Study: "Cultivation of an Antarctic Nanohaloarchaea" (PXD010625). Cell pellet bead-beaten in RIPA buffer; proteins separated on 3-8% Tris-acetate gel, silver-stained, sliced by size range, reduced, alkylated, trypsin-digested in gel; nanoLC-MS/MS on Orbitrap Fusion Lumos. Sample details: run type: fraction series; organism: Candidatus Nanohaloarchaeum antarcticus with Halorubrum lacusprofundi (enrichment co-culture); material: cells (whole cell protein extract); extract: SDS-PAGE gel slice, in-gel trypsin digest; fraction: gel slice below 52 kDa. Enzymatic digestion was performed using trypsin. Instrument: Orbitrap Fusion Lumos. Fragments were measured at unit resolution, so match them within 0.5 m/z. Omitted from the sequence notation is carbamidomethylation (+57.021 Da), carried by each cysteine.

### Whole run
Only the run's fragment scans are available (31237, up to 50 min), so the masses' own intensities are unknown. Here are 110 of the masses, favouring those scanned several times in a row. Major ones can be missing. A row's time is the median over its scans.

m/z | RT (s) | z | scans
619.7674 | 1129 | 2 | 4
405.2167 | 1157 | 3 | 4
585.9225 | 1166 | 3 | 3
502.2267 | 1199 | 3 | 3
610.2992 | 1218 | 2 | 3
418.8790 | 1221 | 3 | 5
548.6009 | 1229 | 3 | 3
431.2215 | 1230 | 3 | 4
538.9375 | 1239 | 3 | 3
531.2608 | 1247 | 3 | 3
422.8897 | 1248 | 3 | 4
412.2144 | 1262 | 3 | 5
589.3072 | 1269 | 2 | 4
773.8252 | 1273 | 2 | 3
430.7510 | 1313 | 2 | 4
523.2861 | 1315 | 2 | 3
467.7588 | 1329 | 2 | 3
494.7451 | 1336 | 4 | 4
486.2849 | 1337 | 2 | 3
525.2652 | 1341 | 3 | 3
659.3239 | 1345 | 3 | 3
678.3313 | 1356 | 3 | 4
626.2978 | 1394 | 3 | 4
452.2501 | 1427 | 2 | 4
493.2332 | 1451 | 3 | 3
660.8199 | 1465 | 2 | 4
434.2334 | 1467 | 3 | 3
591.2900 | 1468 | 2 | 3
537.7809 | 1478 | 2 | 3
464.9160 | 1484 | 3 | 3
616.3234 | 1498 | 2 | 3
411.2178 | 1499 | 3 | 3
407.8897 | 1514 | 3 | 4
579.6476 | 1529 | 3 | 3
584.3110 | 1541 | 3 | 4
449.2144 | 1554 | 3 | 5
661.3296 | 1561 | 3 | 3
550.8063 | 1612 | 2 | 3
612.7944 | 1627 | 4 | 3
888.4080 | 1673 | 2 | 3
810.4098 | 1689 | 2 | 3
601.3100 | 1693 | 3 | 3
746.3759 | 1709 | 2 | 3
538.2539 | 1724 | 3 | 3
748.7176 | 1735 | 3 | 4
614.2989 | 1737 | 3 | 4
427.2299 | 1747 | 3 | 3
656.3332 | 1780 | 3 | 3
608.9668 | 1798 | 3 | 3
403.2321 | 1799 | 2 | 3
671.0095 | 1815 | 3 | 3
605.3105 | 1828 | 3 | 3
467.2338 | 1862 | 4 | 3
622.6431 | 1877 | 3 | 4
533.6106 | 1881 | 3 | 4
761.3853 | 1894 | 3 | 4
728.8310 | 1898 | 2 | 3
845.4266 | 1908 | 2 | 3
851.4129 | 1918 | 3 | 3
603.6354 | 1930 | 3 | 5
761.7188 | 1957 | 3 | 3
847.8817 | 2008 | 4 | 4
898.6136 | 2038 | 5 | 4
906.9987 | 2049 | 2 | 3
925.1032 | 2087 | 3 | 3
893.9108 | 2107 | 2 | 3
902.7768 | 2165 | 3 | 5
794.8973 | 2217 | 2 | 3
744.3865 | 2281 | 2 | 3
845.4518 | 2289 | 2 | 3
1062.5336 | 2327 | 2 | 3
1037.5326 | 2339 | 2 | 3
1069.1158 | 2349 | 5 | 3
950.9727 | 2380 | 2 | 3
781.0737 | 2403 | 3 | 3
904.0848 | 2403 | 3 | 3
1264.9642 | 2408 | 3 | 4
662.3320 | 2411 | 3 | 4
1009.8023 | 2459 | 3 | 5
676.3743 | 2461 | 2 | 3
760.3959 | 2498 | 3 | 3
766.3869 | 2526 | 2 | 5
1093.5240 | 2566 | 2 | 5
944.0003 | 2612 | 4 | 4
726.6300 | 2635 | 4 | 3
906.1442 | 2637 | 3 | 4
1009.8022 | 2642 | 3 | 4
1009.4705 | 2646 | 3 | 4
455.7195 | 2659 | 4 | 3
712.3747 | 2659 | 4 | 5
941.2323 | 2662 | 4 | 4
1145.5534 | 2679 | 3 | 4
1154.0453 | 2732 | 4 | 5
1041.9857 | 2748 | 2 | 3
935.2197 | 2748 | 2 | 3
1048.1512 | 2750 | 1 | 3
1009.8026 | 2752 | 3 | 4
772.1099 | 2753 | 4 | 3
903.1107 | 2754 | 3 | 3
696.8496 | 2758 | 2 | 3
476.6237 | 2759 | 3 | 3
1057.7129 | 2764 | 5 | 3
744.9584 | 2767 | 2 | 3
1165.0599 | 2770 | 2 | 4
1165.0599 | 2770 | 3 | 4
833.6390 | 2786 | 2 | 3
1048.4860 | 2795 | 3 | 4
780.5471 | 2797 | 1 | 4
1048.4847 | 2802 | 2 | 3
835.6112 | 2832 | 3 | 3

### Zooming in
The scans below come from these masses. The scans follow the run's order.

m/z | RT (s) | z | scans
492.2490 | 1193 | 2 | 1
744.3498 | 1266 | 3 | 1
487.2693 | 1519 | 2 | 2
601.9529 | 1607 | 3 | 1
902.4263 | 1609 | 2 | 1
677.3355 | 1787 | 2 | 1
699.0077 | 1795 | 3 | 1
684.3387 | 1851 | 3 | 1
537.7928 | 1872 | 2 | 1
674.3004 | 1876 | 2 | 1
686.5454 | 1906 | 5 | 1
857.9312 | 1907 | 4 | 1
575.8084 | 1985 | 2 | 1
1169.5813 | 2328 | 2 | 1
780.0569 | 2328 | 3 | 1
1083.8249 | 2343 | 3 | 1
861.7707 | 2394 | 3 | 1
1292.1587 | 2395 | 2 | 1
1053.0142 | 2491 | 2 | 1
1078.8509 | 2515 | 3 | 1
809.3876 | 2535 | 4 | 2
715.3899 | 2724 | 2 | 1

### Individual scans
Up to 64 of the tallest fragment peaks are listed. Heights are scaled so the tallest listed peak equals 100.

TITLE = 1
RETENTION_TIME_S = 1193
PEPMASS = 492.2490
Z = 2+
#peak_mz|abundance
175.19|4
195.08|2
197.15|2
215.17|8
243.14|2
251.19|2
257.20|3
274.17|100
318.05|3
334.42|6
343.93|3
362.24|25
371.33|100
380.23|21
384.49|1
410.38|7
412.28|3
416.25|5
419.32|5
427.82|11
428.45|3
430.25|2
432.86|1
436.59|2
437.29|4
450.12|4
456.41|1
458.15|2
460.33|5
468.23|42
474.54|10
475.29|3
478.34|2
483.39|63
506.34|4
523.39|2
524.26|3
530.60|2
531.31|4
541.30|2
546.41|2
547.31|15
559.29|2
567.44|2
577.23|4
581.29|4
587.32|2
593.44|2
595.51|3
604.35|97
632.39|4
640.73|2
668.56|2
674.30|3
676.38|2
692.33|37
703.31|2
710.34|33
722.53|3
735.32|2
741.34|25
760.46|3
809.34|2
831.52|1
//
ID: ELHGSADVR
Conf.: almost certain
Peak labels: 175.19 is y1 | 274.17 is y2 | 460.33 is y4 | 547.31 is y5 | 604.35 is y6 | 741.34 is y7 | 371.33 is y7(2+) | 427.82 is y8(2+) | 380.23 is b3 | 437.29 is b4 | 524.26 is b5 | 710.34 is b7 | 809.34 is b8 | 257.20 is y2-NH3 | 587.32 is y6-NH3 | 362.24 is b3-H2O | 506.34 is b5-H2O | 577.23 is b6-H2O | 692.33 is b7-H2O | 215.17 is a2 | 483.39 is prec-H2O(2+)

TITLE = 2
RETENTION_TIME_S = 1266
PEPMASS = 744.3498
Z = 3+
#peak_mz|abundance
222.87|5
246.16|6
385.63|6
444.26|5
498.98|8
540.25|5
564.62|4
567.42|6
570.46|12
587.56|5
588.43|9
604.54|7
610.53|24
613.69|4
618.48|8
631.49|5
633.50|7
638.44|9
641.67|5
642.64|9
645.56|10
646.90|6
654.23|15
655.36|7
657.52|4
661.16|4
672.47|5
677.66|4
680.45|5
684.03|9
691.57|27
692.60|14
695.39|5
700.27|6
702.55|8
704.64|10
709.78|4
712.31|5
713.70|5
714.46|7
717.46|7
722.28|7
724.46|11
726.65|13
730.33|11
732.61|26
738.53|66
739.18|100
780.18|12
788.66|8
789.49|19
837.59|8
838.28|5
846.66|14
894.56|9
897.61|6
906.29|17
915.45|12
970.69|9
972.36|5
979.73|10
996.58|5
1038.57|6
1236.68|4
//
ID: CLEHDTGERHPENPDRLR
Conf.: almost certain
Peak labels: 444.26 is y3 | 222.87 is y3(2+) | 996.58 is y8 | 498.98 is y8(2+) | 567.42 is y9(2+) | 645.56 is y10(2+) | 709.78 is y11(2+) | 846.66 is y14(2+) | 610.53 is y15(3+) | 979.73 is y16(2+) | 540.25 is b4 | 618.48 is b10(2+) | 894.56 is b15(2+) | 972.36 is b16(2+) | 638.44 is y5-H2O | 970.69 is y16-H2O(2+) | 246.16 is a2 | 788.66 is b13(2+) or y13(2+)

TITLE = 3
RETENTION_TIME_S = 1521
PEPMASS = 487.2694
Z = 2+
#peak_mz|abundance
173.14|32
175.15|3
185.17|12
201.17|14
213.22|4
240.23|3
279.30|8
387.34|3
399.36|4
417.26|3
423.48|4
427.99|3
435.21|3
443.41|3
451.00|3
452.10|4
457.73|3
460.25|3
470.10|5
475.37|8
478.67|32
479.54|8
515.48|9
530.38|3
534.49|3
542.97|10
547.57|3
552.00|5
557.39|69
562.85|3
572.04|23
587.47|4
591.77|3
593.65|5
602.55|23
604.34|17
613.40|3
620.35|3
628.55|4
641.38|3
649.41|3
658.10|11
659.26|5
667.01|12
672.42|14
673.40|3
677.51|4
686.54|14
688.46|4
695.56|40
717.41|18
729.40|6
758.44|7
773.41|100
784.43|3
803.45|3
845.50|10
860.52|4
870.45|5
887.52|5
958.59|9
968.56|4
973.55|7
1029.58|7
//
ID: TVTDPATLR
Conf.: almost certain
Peak labels: 175.15 is y1 | 460.25 is y4 | 557.39 is y5 | 279.30 is y5(2+) | 672.42 is y6 | 773.41 is y7 | 387.34 is y7(2+) | 201.17 is b2 | 417.26 is b4 | 686.54 is b7 | 173.14 is a2 | 478.67 is prec-H2O(2+) | 673.40 is y6 13C

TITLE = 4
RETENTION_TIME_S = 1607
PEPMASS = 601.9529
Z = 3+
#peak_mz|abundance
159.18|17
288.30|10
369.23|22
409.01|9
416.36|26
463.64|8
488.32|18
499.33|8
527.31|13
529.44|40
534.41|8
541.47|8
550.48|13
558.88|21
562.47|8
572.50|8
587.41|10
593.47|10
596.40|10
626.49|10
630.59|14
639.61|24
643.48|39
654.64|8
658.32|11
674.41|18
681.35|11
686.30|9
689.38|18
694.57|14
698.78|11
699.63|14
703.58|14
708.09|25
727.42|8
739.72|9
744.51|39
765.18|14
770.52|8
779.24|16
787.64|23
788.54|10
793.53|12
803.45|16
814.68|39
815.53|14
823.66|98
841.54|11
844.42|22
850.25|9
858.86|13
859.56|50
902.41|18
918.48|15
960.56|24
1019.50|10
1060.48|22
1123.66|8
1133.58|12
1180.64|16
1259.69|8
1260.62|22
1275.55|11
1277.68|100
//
ID: SAACHPGYTDTNLQLR
Conf.: almost certain
Peak labels: 288.30 is y2 | 416.36 is y3 | 529.44 is y4 | 643.48 is y5 | 744.51 is y6 | 859.56 is y7 | 960.56 is y8 | 1123.66 is y9 | 562.47 is y9(2+) | 1180.64 is y10 | 1277.68 is y11 | 639.61 is y11(2+) | 708.09 is y12(2+) | 823.66 is y14(2+) | 858.86 is y15(2+) | 159.18 is b2 | 527.31 is b5 | 681.35 is b7 | 844.42 is b8 | 1060.48 is b10 | 1275.55 is b12 | 727.42 is y6-NH3 | 841.54 is y7-H2O | 1259.69 is y11-H2O | 630.59 is y11-H2O(2+) | 572.50 is b11-H2O(2+) | 499.33 is a5

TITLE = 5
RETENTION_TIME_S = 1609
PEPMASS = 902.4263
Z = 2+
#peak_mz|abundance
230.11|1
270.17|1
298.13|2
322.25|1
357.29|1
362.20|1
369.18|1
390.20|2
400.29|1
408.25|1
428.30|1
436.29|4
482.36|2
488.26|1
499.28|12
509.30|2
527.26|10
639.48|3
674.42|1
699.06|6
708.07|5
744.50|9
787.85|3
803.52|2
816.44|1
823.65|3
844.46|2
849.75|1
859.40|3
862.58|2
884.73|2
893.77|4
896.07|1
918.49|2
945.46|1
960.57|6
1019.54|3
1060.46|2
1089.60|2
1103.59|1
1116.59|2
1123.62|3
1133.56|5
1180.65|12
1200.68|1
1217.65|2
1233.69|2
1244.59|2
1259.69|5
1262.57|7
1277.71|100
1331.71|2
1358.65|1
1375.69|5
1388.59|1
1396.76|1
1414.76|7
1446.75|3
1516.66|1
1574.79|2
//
Same neutral mass as scan 4, at another charge and at about the same time. The peaks in common include that scan's y6, y8, y9, y10, y11, y11(2+), y12(2+) and y14(2+).
ID: SAACHPGYTDTNLQLR
Conf.: almost certain
Peak labels: 744.50 is y6 | 960.57 is y8 | 1123.62 is y9 | 1180.65 is y10 | 1277.71 is y11 | 639.48 is y11(2+) | 1414.76 is y12 | 708.07 is y12(2+) | 787.85 is y13(2+) | 823.65 is y14(2+) | 390.20 is b4 | 527.26 is b5 | 844.46 is b8 | 945.46 is b9 | 1060.46 is b10 | 1516.66 is b14 | 1259.69 is y11-H2O | 699.06 is y12-H2O(2+) | 499.28 is a5 | 1133.56 is a11

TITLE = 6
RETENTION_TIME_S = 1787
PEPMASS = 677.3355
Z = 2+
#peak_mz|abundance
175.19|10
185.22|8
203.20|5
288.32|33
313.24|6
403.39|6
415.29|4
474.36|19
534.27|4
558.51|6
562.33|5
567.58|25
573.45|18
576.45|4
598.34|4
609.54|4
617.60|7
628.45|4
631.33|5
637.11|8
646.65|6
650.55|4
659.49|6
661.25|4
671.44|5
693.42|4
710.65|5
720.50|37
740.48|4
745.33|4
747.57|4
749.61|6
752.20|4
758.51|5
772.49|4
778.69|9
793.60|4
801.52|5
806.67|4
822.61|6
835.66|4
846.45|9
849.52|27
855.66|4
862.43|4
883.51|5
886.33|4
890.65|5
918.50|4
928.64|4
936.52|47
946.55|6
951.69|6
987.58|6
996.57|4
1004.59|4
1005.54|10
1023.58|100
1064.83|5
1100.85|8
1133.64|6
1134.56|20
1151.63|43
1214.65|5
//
ID: TTQSSEFVADIR
Conf.: almost certain
Peak labels: 288.32 is y2 | 403.39 is y3 | 474.36 is y4 | 573.45 is y5 | 720.50 is y6 | 849.52 is y7 | 936.52 is y8 | 1023.58 is y9 | 1151.63 is y10 | 576.45 is y10(2+) | 203.20 is b2 | 918.50 is y8-H2O | 1005.54 is y9-H2O | 1133.64 is y10-H2O | 1134.56 is y10-NH3 | 567.58 is y10-H2O(2+) | 185.22 is b2-H2O | 313.24 is b3-H2O | 862.43 is b8-H2O | 175.19 is y1 or a2

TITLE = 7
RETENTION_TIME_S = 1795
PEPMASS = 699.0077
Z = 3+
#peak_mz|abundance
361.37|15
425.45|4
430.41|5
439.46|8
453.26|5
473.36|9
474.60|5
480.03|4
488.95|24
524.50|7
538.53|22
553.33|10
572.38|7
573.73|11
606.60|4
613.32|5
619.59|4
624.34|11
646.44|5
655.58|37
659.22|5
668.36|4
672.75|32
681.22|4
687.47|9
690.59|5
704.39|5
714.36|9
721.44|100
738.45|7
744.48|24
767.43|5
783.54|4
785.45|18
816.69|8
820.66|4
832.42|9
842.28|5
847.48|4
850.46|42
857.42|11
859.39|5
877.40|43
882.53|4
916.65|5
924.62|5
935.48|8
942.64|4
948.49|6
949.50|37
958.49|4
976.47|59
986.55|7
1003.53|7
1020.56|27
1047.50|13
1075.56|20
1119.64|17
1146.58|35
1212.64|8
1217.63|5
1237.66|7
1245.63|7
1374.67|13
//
ID: ERDPDTYVVAVEPAGSAYR
Conf.: almost certain
Peak labels: 553.33 is y5 | 624.34 is y6 | 721.44 is y7 | 361.37 is y7(2+) | 850.46 is y8 | 949.50 is y9 | 1020.56 is y10 | 1119.64 is y11 | 613.32 is b5 | 714.36 is b6 | 877.40 is b7 | 439.46 is b7(2+) | 976.47 is b8 | 488.95 is b8(2+) | 1075.56 is b9 | 538.53 is b9(2+) | 1146.58 is b10 | 573.73 is b10(2+) | 1245.63 is b11 | 1374.67 is b12 | 704.39 is y7-NH3 | 832.42 is y8-H2O | 1003.53 is y10-NH3 | 859.39 is b7-H2O | 958.49 is b8-H2O | 948.49 is a8

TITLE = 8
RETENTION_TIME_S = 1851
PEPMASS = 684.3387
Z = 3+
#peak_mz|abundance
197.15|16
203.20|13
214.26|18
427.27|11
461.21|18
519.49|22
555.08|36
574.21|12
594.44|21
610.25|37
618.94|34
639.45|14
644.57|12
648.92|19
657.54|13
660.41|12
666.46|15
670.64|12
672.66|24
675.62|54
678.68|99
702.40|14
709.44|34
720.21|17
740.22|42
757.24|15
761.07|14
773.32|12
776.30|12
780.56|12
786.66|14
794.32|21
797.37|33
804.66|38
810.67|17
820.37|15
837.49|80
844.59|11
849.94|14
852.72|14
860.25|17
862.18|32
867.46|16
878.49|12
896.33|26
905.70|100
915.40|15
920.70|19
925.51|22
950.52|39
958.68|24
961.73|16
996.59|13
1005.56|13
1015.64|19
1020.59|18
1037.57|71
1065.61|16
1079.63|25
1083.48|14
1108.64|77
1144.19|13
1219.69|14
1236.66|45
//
ID: QLSDEEIQASIQDYQKR
Conf.: almost certain
Peak labels: 594.44 is y4 | 709.44 is y5 | 837.49 is y6 | 950.52 is y7 | 1037.57 is y8 | 519.49 is y8(2+) | 1108.64 is y9 | 555.08 is y9(2+) | 1236.66 is y10 | 618.94 is y10(2+) | 675.62 is y11(2+) | 740.22 is y12(2+) | 804.66 is y13(2+) | 862.18 is y14(2+) | 905.70 is y15(2+) | 702.40 is b6 | 1020.59 is y8-NH3 | 1219.69 is y10-NH3 | 427.27 is b4-NH3 | 925.51 is b8-H2O | 214.26 is a2 | 678.68 is prec-H2O(3+)

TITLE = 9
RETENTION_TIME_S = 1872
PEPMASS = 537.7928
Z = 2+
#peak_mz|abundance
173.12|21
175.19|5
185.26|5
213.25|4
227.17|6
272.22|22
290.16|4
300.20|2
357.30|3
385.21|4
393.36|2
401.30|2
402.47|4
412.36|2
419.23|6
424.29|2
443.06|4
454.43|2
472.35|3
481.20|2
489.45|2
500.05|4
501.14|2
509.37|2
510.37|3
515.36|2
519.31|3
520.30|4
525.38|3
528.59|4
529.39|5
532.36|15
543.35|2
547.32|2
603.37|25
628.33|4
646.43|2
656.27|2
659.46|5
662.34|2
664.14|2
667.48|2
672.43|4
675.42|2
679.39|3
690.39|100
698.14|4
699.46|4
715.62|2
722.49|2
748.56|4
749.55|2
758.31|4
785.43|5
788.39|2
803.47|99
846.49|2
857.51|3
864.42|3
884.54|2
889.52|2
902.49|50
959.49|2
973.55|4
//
ID: TAVLSALEDR
Conf.: almost certain
Peak labels: 175.19 is y1 | 290.16 is y2 | 419.23 is y3 | 532.36 is y4 | 603.37 is y5 | 690.39 is y6 | 803.47 is y7 | 902.49 is y8 | 973.55 is y9 | 173.12 is b2 | 272.22 is b3 | 385.21 is b4 | 472.35 is b5 | 543.35 is b6 | 401.30 is y3-H2O | 672.43 is y6-H2O | 884.54 is y8-H2O | 525.38 is b6-H2O | 357.30 is a4

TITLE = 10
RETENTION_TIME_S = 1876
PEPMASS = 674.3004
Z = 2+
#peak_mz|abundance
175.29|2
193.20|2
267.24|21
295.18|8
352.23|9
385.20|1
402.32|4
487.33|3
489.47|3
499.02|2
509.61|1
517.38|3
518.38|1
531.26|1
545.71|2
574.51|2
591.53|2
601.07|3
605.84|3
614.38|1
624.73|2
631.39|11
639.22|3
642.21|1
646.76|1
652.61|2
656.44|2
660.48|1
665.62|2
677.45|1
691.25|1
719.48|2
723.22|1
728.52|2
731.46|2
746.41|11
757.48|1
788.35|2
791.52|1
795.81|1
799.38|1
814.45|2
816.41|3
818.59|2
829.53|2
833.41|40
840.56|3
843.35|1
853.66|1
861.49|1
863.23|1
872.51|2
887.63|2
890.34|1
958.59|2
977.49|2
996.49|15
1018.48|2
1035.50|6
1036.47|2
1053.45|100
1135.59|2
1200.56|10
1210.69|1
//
ID: FFGYSDNDNLR
Conf.: almost certain
Peak labels: 402.32 is y3 | 517.38 is y4 | 631.39 is y5 | 746.41 is y6 | 833.41 is y7 | 996.49 is y8 | 1053.45 is y9 | 1200.56 is y10 | 601.07 is y10(2+) | 295.18 is b2 | 352.23 is b3 | 728.52 is y6-H2O | 816.41 is y7-NH3 | 1035.50 is y9-H2O | 267.24 is a2 | 487.33 is a4 | 518.38 is y4 13C

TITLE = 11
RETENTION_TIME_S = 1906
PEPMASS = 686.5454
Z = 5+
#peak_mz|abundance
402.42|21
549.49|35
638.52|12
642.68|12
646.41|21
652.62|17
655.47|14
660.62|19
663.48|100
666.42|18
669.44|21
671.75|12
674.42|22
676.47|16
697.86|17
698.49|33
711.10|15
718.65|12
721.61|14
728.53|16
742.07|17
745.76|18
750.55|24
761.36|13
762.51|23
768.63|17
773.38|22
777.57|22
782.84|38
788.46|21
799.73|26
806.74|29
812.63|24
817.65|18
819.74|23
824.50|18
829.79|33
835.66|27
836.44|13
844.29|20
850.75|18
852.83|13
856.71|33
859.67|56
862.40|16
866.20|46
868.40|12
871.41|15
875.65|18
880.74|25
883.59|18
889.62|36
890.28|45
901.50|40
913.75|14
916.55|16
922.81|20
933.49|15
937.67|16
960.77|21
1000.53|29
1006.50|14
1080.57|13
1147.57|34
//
ID: LGYLHATDEFVGQAGKLHSHSVSCAVNFVQR picked at isotope +1
Conf.: almost certain
Peak labels: 402.42 is y3 | 549.49 is y4 | 663.48 is y5 | 762.51 is y6 | 1080.57 is y9 | 655.47 is b6 | 1000.53 is b9 | 1147.57 is b10 | 652.62 is b12(2+) | 866.20 is b24(3+) | 889.62 is b25(3+) | 646.41 is y5-NH3 | 835.66 is b16-H2O(2+) | 728.53 is a7 or y20(3+) | 960.77 is b18-H2O(2+) or b27(3+)

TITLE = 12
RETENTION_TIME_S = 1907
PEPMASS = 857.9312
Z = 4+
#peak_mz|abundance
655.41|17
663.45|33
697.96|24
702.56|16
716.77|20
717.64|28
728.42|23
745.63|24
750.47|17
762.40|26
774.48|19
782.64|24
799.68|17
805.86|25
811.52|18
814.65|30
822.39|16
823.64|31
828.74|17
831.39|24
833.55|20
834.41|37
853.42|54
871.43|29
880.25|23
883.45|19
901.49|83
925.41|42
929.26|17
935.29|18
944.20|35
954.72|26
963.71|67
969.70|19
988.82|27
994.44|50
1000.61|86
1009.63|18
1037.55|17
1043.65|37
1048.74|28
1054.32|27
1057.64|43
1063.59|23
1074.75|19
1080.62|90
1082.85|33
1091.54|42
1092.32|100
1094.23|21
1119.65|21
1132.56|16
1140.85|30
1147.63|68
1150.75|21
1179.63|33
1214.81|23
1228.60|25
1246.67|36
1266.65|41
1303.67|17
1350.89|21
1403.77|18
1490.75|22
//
ID: LGYLHATDEFVGQAGKLHSHSVSCAVNFVQR picked at isotope +1
Conf.: almost certain
Peak labels: 663.45 is y5 | 762.40 is y6 | 833.55 is y7 | 1080.62 is y9 | 1179.63 is y10 | 1266.65 is y11 | 1403.77 is y12 | 702.56 is y12(2+) | 1490.75 is y13 | 814.65 is y14(2+) | 935.29 is y16(2+) | 963.71 is y17(2+) | 1091.54 is y20(2+) | 1214.81 is y22(2+) | 925.41 is y25(3+) | 655.41 is b6 | 1000.61 is b9 | 1147.63 is b10 | 1246.67 is b11 | 1303.67 is b12 | 969.70 is b18(2+) | 1119.65 is a10 | 728.42 is y20(3+) or a7

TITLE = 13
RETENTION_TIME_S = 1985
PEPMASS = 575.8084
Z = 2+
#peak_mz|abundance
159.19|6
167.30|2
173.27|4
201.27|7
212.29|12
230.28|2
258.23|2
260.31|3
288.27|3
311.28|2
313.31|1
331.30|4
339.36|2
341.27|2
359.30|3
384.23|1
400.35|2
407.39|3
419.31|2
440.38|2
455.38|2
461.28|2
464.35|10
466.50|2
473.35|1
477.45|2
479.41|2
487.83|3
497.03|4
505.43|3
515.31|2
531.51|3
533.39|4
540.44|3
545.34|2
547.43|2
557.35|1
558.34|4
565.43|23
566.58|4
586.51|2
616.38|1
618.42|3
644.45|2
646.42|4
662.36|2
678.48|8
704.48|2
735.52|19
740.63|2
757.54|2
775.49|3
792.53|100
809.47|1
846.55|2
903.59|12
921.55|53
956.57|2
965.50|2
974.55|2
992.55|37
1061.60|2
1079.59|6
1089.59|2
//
ID: ASAEGGITGFLK
Conf.: almost certain
Peak labels: 260.31 is y2 | 407.39 is y3 | 464.35 is y4 | 565.43 is y5 | 678.48 is y6 | 735.52 is y7 | 792.53 is y8 | 921.55 is y9 | 992.55 is y10 | 497.03 is y10(2+) | 1079.59 is y11 | 540.44 is y11(2+) | 159.19 is b2 | 230.28 is b3 | 359.30 is b4 | 547.43 is y5-H2O | 775.49 is y8-NH3 | 903.59 is y9-H2O | 1061.60 is y11-H2O | 212.29 is b3-H2O | 341.27 is b4-H2O | 558.34 is a7 | 566.58 is y5 13C

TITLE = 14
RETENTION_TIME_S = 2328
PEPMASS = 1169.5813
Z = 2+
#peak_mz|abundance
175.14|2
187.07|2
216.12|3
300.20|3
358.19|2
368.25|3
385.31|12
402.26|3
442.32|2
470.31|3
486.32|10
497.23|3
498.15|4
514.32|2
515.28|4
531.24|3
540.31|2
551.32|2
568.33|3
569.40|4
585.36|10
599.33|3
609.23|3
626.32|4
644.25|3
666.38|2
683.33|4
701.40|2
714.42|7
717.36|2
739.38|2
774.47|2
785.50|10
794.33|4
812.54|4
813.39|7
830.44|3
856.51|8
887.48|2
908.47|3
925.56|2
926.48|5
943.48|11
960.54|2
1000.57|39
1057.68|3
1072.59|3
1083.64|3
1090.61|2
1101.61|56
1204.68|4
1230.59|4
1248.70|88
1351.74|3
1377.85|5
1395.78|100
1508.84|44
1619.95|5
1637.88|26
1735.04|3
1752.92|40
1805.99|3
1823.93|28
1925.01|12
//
ID: GELNTADELFFTGSAAEVTPIR
Conf.: almost certain
Peak labels: 175.14 is y1 | 385.31 is y3 | 486.32 is y4 | 585.36 is y5 | 714.42 is y6 | 785.50 is y7 | 856.51 is y8 | 1000.57 is y10 | 1101.61 is y11 | 551.32 is y11(2+) | 1248.70 is y12 | 1395.78 is y13 | 1508.84 is y14 | 1637.88 is y15 | 1752.92 is y16 | 1823.93 is y17 | 1925.01 is y18 | 187.07 is b2 | 300.20 is b3 | 515.28 is b5 | 701.40 is b7 | 830.44 is b8 | 1090.61 is b10 | 368.25 is y3-NH3 | 1083.64 is y11-H2O | 1230.59 is y12-H2O | 1619.95 is y15-H2O | 1735.04 is y16-H2O | 1805.99 is y17-H2O | 497.23 is b5-H2O | 498.15 is b5-NH3 | 569.40 is b6-NH3 | 683.33 is b7-H2O | 813.39 is b8-NH3 | 1072.59 is b10-H2O | 943.48 is b9 or y9

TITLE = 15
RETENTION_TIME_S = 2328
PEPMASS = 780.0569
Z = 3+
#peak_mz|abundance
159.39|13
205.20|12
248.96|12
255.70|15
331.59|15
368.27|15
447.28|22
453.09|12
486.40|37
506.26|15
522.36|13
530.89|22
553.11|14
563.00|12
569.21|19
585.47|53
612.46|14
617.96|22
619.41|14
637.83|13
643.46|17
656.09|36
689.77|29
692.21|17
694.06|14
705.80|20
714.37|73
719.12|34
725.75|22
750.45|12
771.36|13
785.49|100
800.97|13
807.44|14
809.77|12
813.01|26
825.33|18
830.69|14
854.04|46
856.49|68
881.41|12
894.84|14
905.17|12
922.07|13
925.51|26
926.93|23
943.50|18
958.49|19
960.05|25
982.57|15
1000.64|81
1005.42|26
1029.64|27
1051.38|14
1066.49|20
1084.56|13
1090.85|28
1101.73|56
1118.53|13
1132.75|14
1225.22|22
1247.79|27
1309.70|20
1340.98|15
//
The same neutral mass as scan 14, in a different charge state and at about the same time. The peaks in common include that scan's y4, y5, y6, y7, y8, y10 and y11.
ID: GELNTADELFFTGSAAEVTPIR
Conf.: highly likely
Peak labels: 486.40 is y4 | 585.47 is y5 | 714.37 is y6 | 785.49 is y7 | 856.49 is y8 | 1000.64 is y10 | 1101.73 is y11 | 619.41 is b11(2+) | 813.01 is b16(2+) | 926.93 is b18(2+) | 368.27 is y3-NH3 | 982.57 is y10-H2O | 925.51 is b9-H2O or y9-H2O | 943.50 is b9 or y9

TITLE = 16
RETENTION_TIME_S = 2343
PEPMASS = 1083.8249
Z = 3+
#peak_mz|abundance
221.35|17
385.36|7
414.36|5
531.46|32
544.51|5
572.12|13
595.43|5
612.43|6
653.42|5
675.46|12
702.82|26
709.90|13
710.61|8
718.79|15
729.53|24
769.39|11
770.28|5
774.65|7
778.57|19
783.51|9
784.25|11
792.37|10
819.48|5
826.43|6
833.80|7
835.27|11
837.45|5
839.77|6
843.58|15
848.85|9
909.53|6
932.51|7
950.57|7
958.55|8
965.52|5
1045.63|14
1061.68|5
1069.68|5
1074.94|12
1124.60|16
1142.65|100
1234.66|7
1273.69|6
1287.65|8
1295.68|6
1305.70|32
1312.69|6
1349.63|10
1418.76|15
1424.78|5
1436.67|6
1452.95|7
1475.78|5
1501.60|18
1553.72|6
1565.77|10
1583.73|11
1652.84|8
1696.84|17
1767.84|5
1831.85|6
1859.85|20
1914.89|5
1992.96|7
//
ID: TFPGTEGMYTLHFDSFLYPSDNPTPEASK
Conf.: almost certain
Peak labels: 531.46 is y5 | 729.53 is y7 | 843.58 is y8 | 958.55 is y9 | 1045.63 is y10 | 1142.65 is y11 | 572.12 is y11(2+) | 1305.70 is y12 | 653.42 is y12(2+) | 1418.76 is y13 | 709.90 is y13(2+) | 1565.77 is y14 | 783.51 is y14(2+) | 1652.84 is y15 | 1767.84 is y16 | 1914.89 is y17 | 1452.95 is y26(2+) | 1501.60 is y27(2+) | 1831.85 is b16 | 826.43 is y8-NH3 | 1287.65 is y12-H2O | 774.65 is y14-H2O(2+) | 385.36 is b4-H2O | 221.35 is a2 | 1124.60 is y11-H2O or y20-H2O(2+)

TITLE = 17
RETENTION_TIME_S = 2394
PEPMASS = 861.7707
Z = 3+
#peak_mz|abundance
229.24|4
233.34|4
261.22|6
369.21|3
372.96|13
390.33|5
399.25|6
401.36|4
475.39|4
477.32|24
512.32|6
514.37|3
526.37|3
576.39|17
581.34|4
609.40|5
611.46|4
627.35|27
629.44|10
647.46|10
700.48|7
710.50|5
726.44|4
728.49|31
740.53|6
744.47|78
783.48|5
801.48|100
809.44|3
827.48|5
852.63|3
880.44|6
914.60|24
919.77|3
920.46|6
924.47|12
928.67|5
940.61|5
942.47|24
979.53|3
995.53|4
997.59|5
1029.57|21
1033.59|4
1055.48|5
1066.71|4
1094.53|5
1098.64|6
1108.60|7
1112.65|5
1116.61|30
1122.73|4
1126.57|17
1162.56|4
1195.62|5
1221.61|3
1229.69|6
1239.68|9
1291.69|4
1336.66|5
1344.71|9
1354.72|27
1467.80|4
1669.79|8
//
ID: FLVDGPVPDGEIDLSDLGPAVSASGR
Conf.: almost certain
Peak labels: 390.33 is y4 | 477.32 is y5 | 576.39 is y6 | 647.46 is y7 | 744.47 is y8 | 372.96 is y8(2+) | 801.48 is y9 | 401.36 is y9(2+) | 914.60 is y10 | 1029.57 is y11 | 1116.61 is y12 | 1229.69 is y13 | 1344.71 is y14 | 928.67 is y19(2+) | 1112.65 is y23(2+) | 261.22 is b2 | 475.39 is b4 | 728.49 is b7 | 940.61 is b9 | 997.59 is b10 | 1126.57 is b11 | 1239.68 is b12 | 1354.72 is b13 | 1467.80 is b14 | 1669.79 is b16 | 920.46 is b18(2+) | 726.44 is y8-H2O | 783.48 is y9-H2O | 514.37 is b5-H2O | 611.46 is b6-H2O | 710.50 is b7-H2O | 979.53 is b10-H2O | 1108.60 is b11-H2O | 1221.61 is b12-H2O | 1336.66 is b13-H2O | 995.53 is b20-H2O(2+) | 700.48 is a7 | 629.44 is b6 or y7-H2O

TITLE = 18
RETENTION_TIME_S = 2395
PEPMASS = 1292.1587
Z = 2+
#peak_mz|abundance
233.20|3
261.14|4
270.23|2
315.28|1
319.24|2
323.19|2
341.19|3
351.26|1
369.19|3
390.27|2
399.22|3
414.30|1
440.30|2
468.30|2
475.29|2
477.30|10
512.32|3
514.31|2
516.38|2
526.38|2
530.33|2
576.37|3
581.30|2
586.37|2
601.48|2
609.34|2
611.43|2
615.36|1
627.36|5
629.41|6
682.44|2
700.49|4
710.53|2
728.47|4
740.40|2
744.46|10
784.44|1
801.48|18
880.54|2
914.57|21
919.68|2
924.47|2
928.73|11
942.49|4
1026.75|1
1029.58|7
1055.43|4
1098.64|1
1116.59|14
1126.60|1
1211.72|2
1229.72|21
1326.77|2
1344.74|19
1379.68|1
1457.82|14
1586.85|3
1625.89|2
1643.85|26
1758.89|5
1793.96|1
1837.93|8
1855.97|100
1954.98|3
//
The same neutral mass as scan 17, at another charge and at about the same time. The peaks in common include scan 17's y8, y9, y10, y11, y12, y13, y14 and y19(2+).
ID: FLVDGPVPDGEIDLSDLGPAVSASGR
Conf.: highly likely
Peak labels: 319.24 is y3 | 390.27 is y4 | 477.30 is y5 | 576.37 is y6 | 744.46 is y8 | 801.48 is y9 | 914.57 is y10 | 1029.58 is y11 | 1116.59 is y12 | 1229.72 is y13 | 1344.74 is y14 | 1457.82 is y15 | 1586.85 is y16 | 1643.85 is y17 | 1758.89 is y18 | 1855.97 is y19 | 928.73 is y19(2+) | 1954.98 is y20 | 261.14 is b2 | 475.29 is b4 | 728.47 is b7 | 1126.60 is b11 | 1625.89 is y17-H2O | 1837.93 is y19-H2O | 919.68 is y19-H2O(2+) | 514.31 is b5-H2O | 611.43 is b6-H2O | 233.20 is a2 | 700.49 is a7

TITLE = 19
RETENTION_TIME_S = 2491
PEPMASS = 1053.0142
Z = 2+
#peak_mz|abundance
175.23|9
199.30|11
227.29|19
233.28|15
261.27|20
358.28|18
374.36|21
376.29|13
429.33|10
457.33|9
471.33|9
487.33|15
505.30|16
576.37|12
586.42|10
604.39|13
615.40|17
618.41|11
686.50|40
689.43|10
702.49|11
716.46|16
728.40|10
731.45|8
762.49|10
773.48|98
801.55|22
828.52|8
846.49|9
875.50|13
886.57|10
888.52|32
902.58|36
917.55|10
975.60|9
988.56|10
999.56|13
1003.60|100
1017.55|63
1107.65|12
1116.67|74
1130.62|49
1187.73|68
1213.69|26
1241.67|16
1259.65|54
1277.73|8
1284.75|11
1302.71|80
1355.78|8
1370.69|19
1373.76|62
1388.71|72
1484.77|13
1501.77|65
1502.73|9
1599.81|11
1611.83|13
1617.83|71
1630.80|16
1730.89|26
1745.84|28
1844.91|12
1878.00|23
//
ID: LFVDELEEIEDGPIEAMR
Conf.: almost certain
Peak labels: 175.23 is y1 | 716.46 is y6 | 773.48 is y7 | 888.52 is y8 | 1017.55 is y9 | 1130.62 is y10 | 1259.65 is y11 | 1388.71 is y12 | 1501.77 is y13 | 1630.80 is y14 | 1745.84 is y15 | 1844.91 is y16 | 261.27 is b2 | 604.39 is b5 | 846.49 is b7 | 975.60 is b8 | 1599.81 is b14 | 999.56 is y9-H2O | 1241.67 is y11-H2O | 1370.69 is y12-H2O | 1484.77 is y13-NH3 | 457.33 is b4-H2O | 586.42 is b5-H2O | 828.52 is b7-H2O | 233.28 is a2 | 576.37 is a5 | 689.43 is a6 | 1502.73 is y13 13C

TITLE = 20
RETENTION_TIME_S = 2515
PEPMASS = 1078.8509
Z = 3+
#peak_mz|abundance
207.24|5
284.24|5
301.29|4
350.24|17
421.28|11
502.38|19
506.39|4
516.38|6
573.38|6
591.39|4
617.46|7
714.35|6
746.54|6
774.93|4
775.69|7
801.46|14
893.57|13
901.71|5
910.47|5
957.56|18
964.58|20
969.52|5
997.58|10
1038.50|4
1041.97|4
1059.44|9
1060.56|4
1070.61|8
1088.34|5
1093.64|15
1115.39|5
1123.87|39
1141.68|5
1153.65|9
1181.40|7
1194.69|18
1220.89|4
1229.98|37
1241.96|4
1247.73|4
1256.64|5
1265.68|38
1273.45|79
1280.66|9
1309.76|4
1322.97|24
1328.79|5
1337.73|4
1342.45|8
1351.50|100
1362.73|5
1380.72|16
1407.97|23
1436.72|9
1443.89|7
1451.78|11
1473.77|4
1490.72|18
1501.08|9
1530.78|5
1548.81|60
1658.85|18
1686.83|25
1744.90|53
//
ID: SFDALGVSPDERTDPVPADATEAFEDLLTR
Conf.: almost certain
Peak labels: 502.38 is y4 | 617.46 is y5 | 746.54 is y6 | 893.57 is y7 | 964.58 is y8 | 1093.64 is y9 | 1194.69 is y10 | 1265.68 is y11 | 1380.72 is y12 | 1451.78 is y13 | 1548.81 is y14 | 774.93 is y14(2+) | 1744.90 is y16 | 1059.44 is y19(2+) | 1123.87 is y20(2+) | 1181.40 is y21(2+) | 1229.98 is y22(2+) | 1273.45 is y23(2+) | 1322.97 is y24(2+) | 1351.50 is y25(2+) | 1407.97 is y26(2+) | 1501.08 is y28(2+) | 350.24 is b3 | 421.28 is b4 | 591.39 is b6 | 1490.72 is b14 | 1686.83 is b16 | 1309.76 is b25(2+) | 1247.73 is y11-H2O | 1362.73 is y12-H2O | 1342.45 is y25-H2O(2+) | 516.38 is b5-H2O | 573.38 is b6-H2O | 1256.64 is b12-H2O | 1473.77 is b14-NH3 | 207.24 is a2 | 506.39 is a5 | 1658.85 is a16

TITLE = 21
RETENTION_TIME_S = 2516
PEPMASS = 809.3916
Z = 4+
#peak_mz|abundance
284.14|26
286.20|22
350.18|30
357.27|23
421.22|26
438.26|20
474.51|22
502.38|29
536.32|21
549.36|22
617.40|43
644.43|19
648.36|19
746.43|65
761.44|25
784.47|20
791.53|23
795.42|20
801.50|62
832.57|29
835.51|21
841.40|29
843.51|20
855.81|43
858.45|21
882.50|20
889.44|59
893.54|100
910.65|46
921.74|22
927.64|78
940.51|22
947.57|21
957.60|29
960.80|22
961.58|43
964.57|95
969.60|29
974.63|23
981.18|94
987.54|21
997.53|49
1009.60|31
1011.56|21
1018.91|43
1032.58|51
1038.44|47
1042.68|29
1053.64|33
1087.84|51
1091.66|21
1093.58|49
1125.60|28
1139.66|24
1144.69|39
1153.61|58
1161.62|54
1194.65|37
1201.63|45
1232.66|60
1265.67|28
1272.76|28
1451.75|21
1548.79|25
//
The same neutral mass as scan 20, at another charge and at about the same time. Shared peaks include that scan's y6, y7, y8, y9, y10, y11, y13 and y14.
ID: SFDALGVSPDERTDPVPADATEAFEDLLTR
Conf.: almost certain
Peak labels: 502.38 is y4 | 617.40 is y5 | 746.43 is y6 | 893.54 is y7 | 964.57 is y8 | 1093.58 is y9 | 1194.65 is y10 | 1265.67 is y11 | 1451.75 is y13 | 1548.79 is y14 | 981.18 is y18(2+) | 882.50 is y24(3+) | 350.18 is b3 | 421.22 is b4 | 947.57 is y8-NH3

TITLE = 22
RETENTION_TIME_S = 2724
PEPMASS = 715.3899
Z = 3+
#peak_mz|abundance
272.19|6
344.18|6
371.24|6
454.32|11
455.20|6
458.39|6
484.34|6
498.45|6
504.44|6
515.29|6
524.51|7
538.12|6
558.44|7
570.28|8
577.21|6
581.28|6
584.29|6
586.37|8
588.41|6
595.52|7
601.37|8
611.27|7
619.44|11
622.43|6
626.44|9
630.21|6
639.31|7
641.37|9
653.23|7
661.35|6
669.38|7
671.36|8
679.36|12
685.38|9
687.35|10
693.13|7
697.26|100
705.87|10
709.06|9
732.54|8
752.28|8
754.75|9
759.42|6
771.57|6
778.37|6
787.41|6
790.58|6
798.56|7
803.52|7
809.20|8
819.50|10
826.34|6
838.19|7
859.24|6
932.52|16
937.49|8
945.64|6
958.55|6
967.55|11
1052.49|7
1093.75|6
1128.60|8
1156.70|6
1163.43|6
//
ID: no reliable match

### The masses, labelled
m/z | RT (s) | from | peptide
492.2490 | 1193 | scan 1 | ELHGSADVR
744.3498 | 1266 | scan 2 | CLEHDTGERHPENPDRLR
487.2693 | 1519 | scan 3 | TVTDPATLR
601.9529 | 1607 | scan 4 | SAACHPGYTDTNLQLR
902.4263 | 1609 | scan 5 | SAACHPGYTDTNLQLR
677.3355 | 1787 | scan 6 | TTQSSEFVADIR
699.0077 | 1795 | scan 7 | ERDPDTYVVAVEPAGSAYR
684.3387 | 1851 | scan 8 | QLSDEEIQASIQDYQKR
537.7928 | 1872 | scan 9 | TAVLSALEDR
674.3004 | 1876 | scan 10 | FFGYSDNDNLR
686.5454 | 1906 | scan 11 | LGYLHATDEFVGQAGKLHSHSVSCAVNFVQR picked at isotope +1
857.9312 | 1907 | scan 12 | LGYLHATDEFVGQAGKLHSHSVSCAVNFVQR picked at isotope +1
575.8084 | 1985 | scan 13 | ASAEGGITGFLK
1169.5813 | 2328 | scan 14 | GELNTADELFFTGSAAEVTPIR
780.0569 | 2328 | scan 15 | GELNTADELFFTGSAAEVTPIR
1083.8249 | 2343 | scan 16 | TFPGTEGMYTLHFDSFLYPSDNPTPEASK
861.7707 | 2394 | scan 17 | FLVDGPVPDGEIDLSDLGPAVSASGR
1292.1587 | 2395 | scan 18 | FLVDGPVPDGEIDLSDLGPAVSASGR
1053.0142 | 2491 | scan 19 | LFVDELEEIEDGPIEAMR
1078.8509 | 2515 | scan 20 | SFDALGVSPDERTDPVPADATEAFEDLLTR
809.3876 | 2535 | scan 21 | SFDALGVSPDERTDPVPADATEAFEDLLTR
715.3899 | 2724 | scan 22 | no label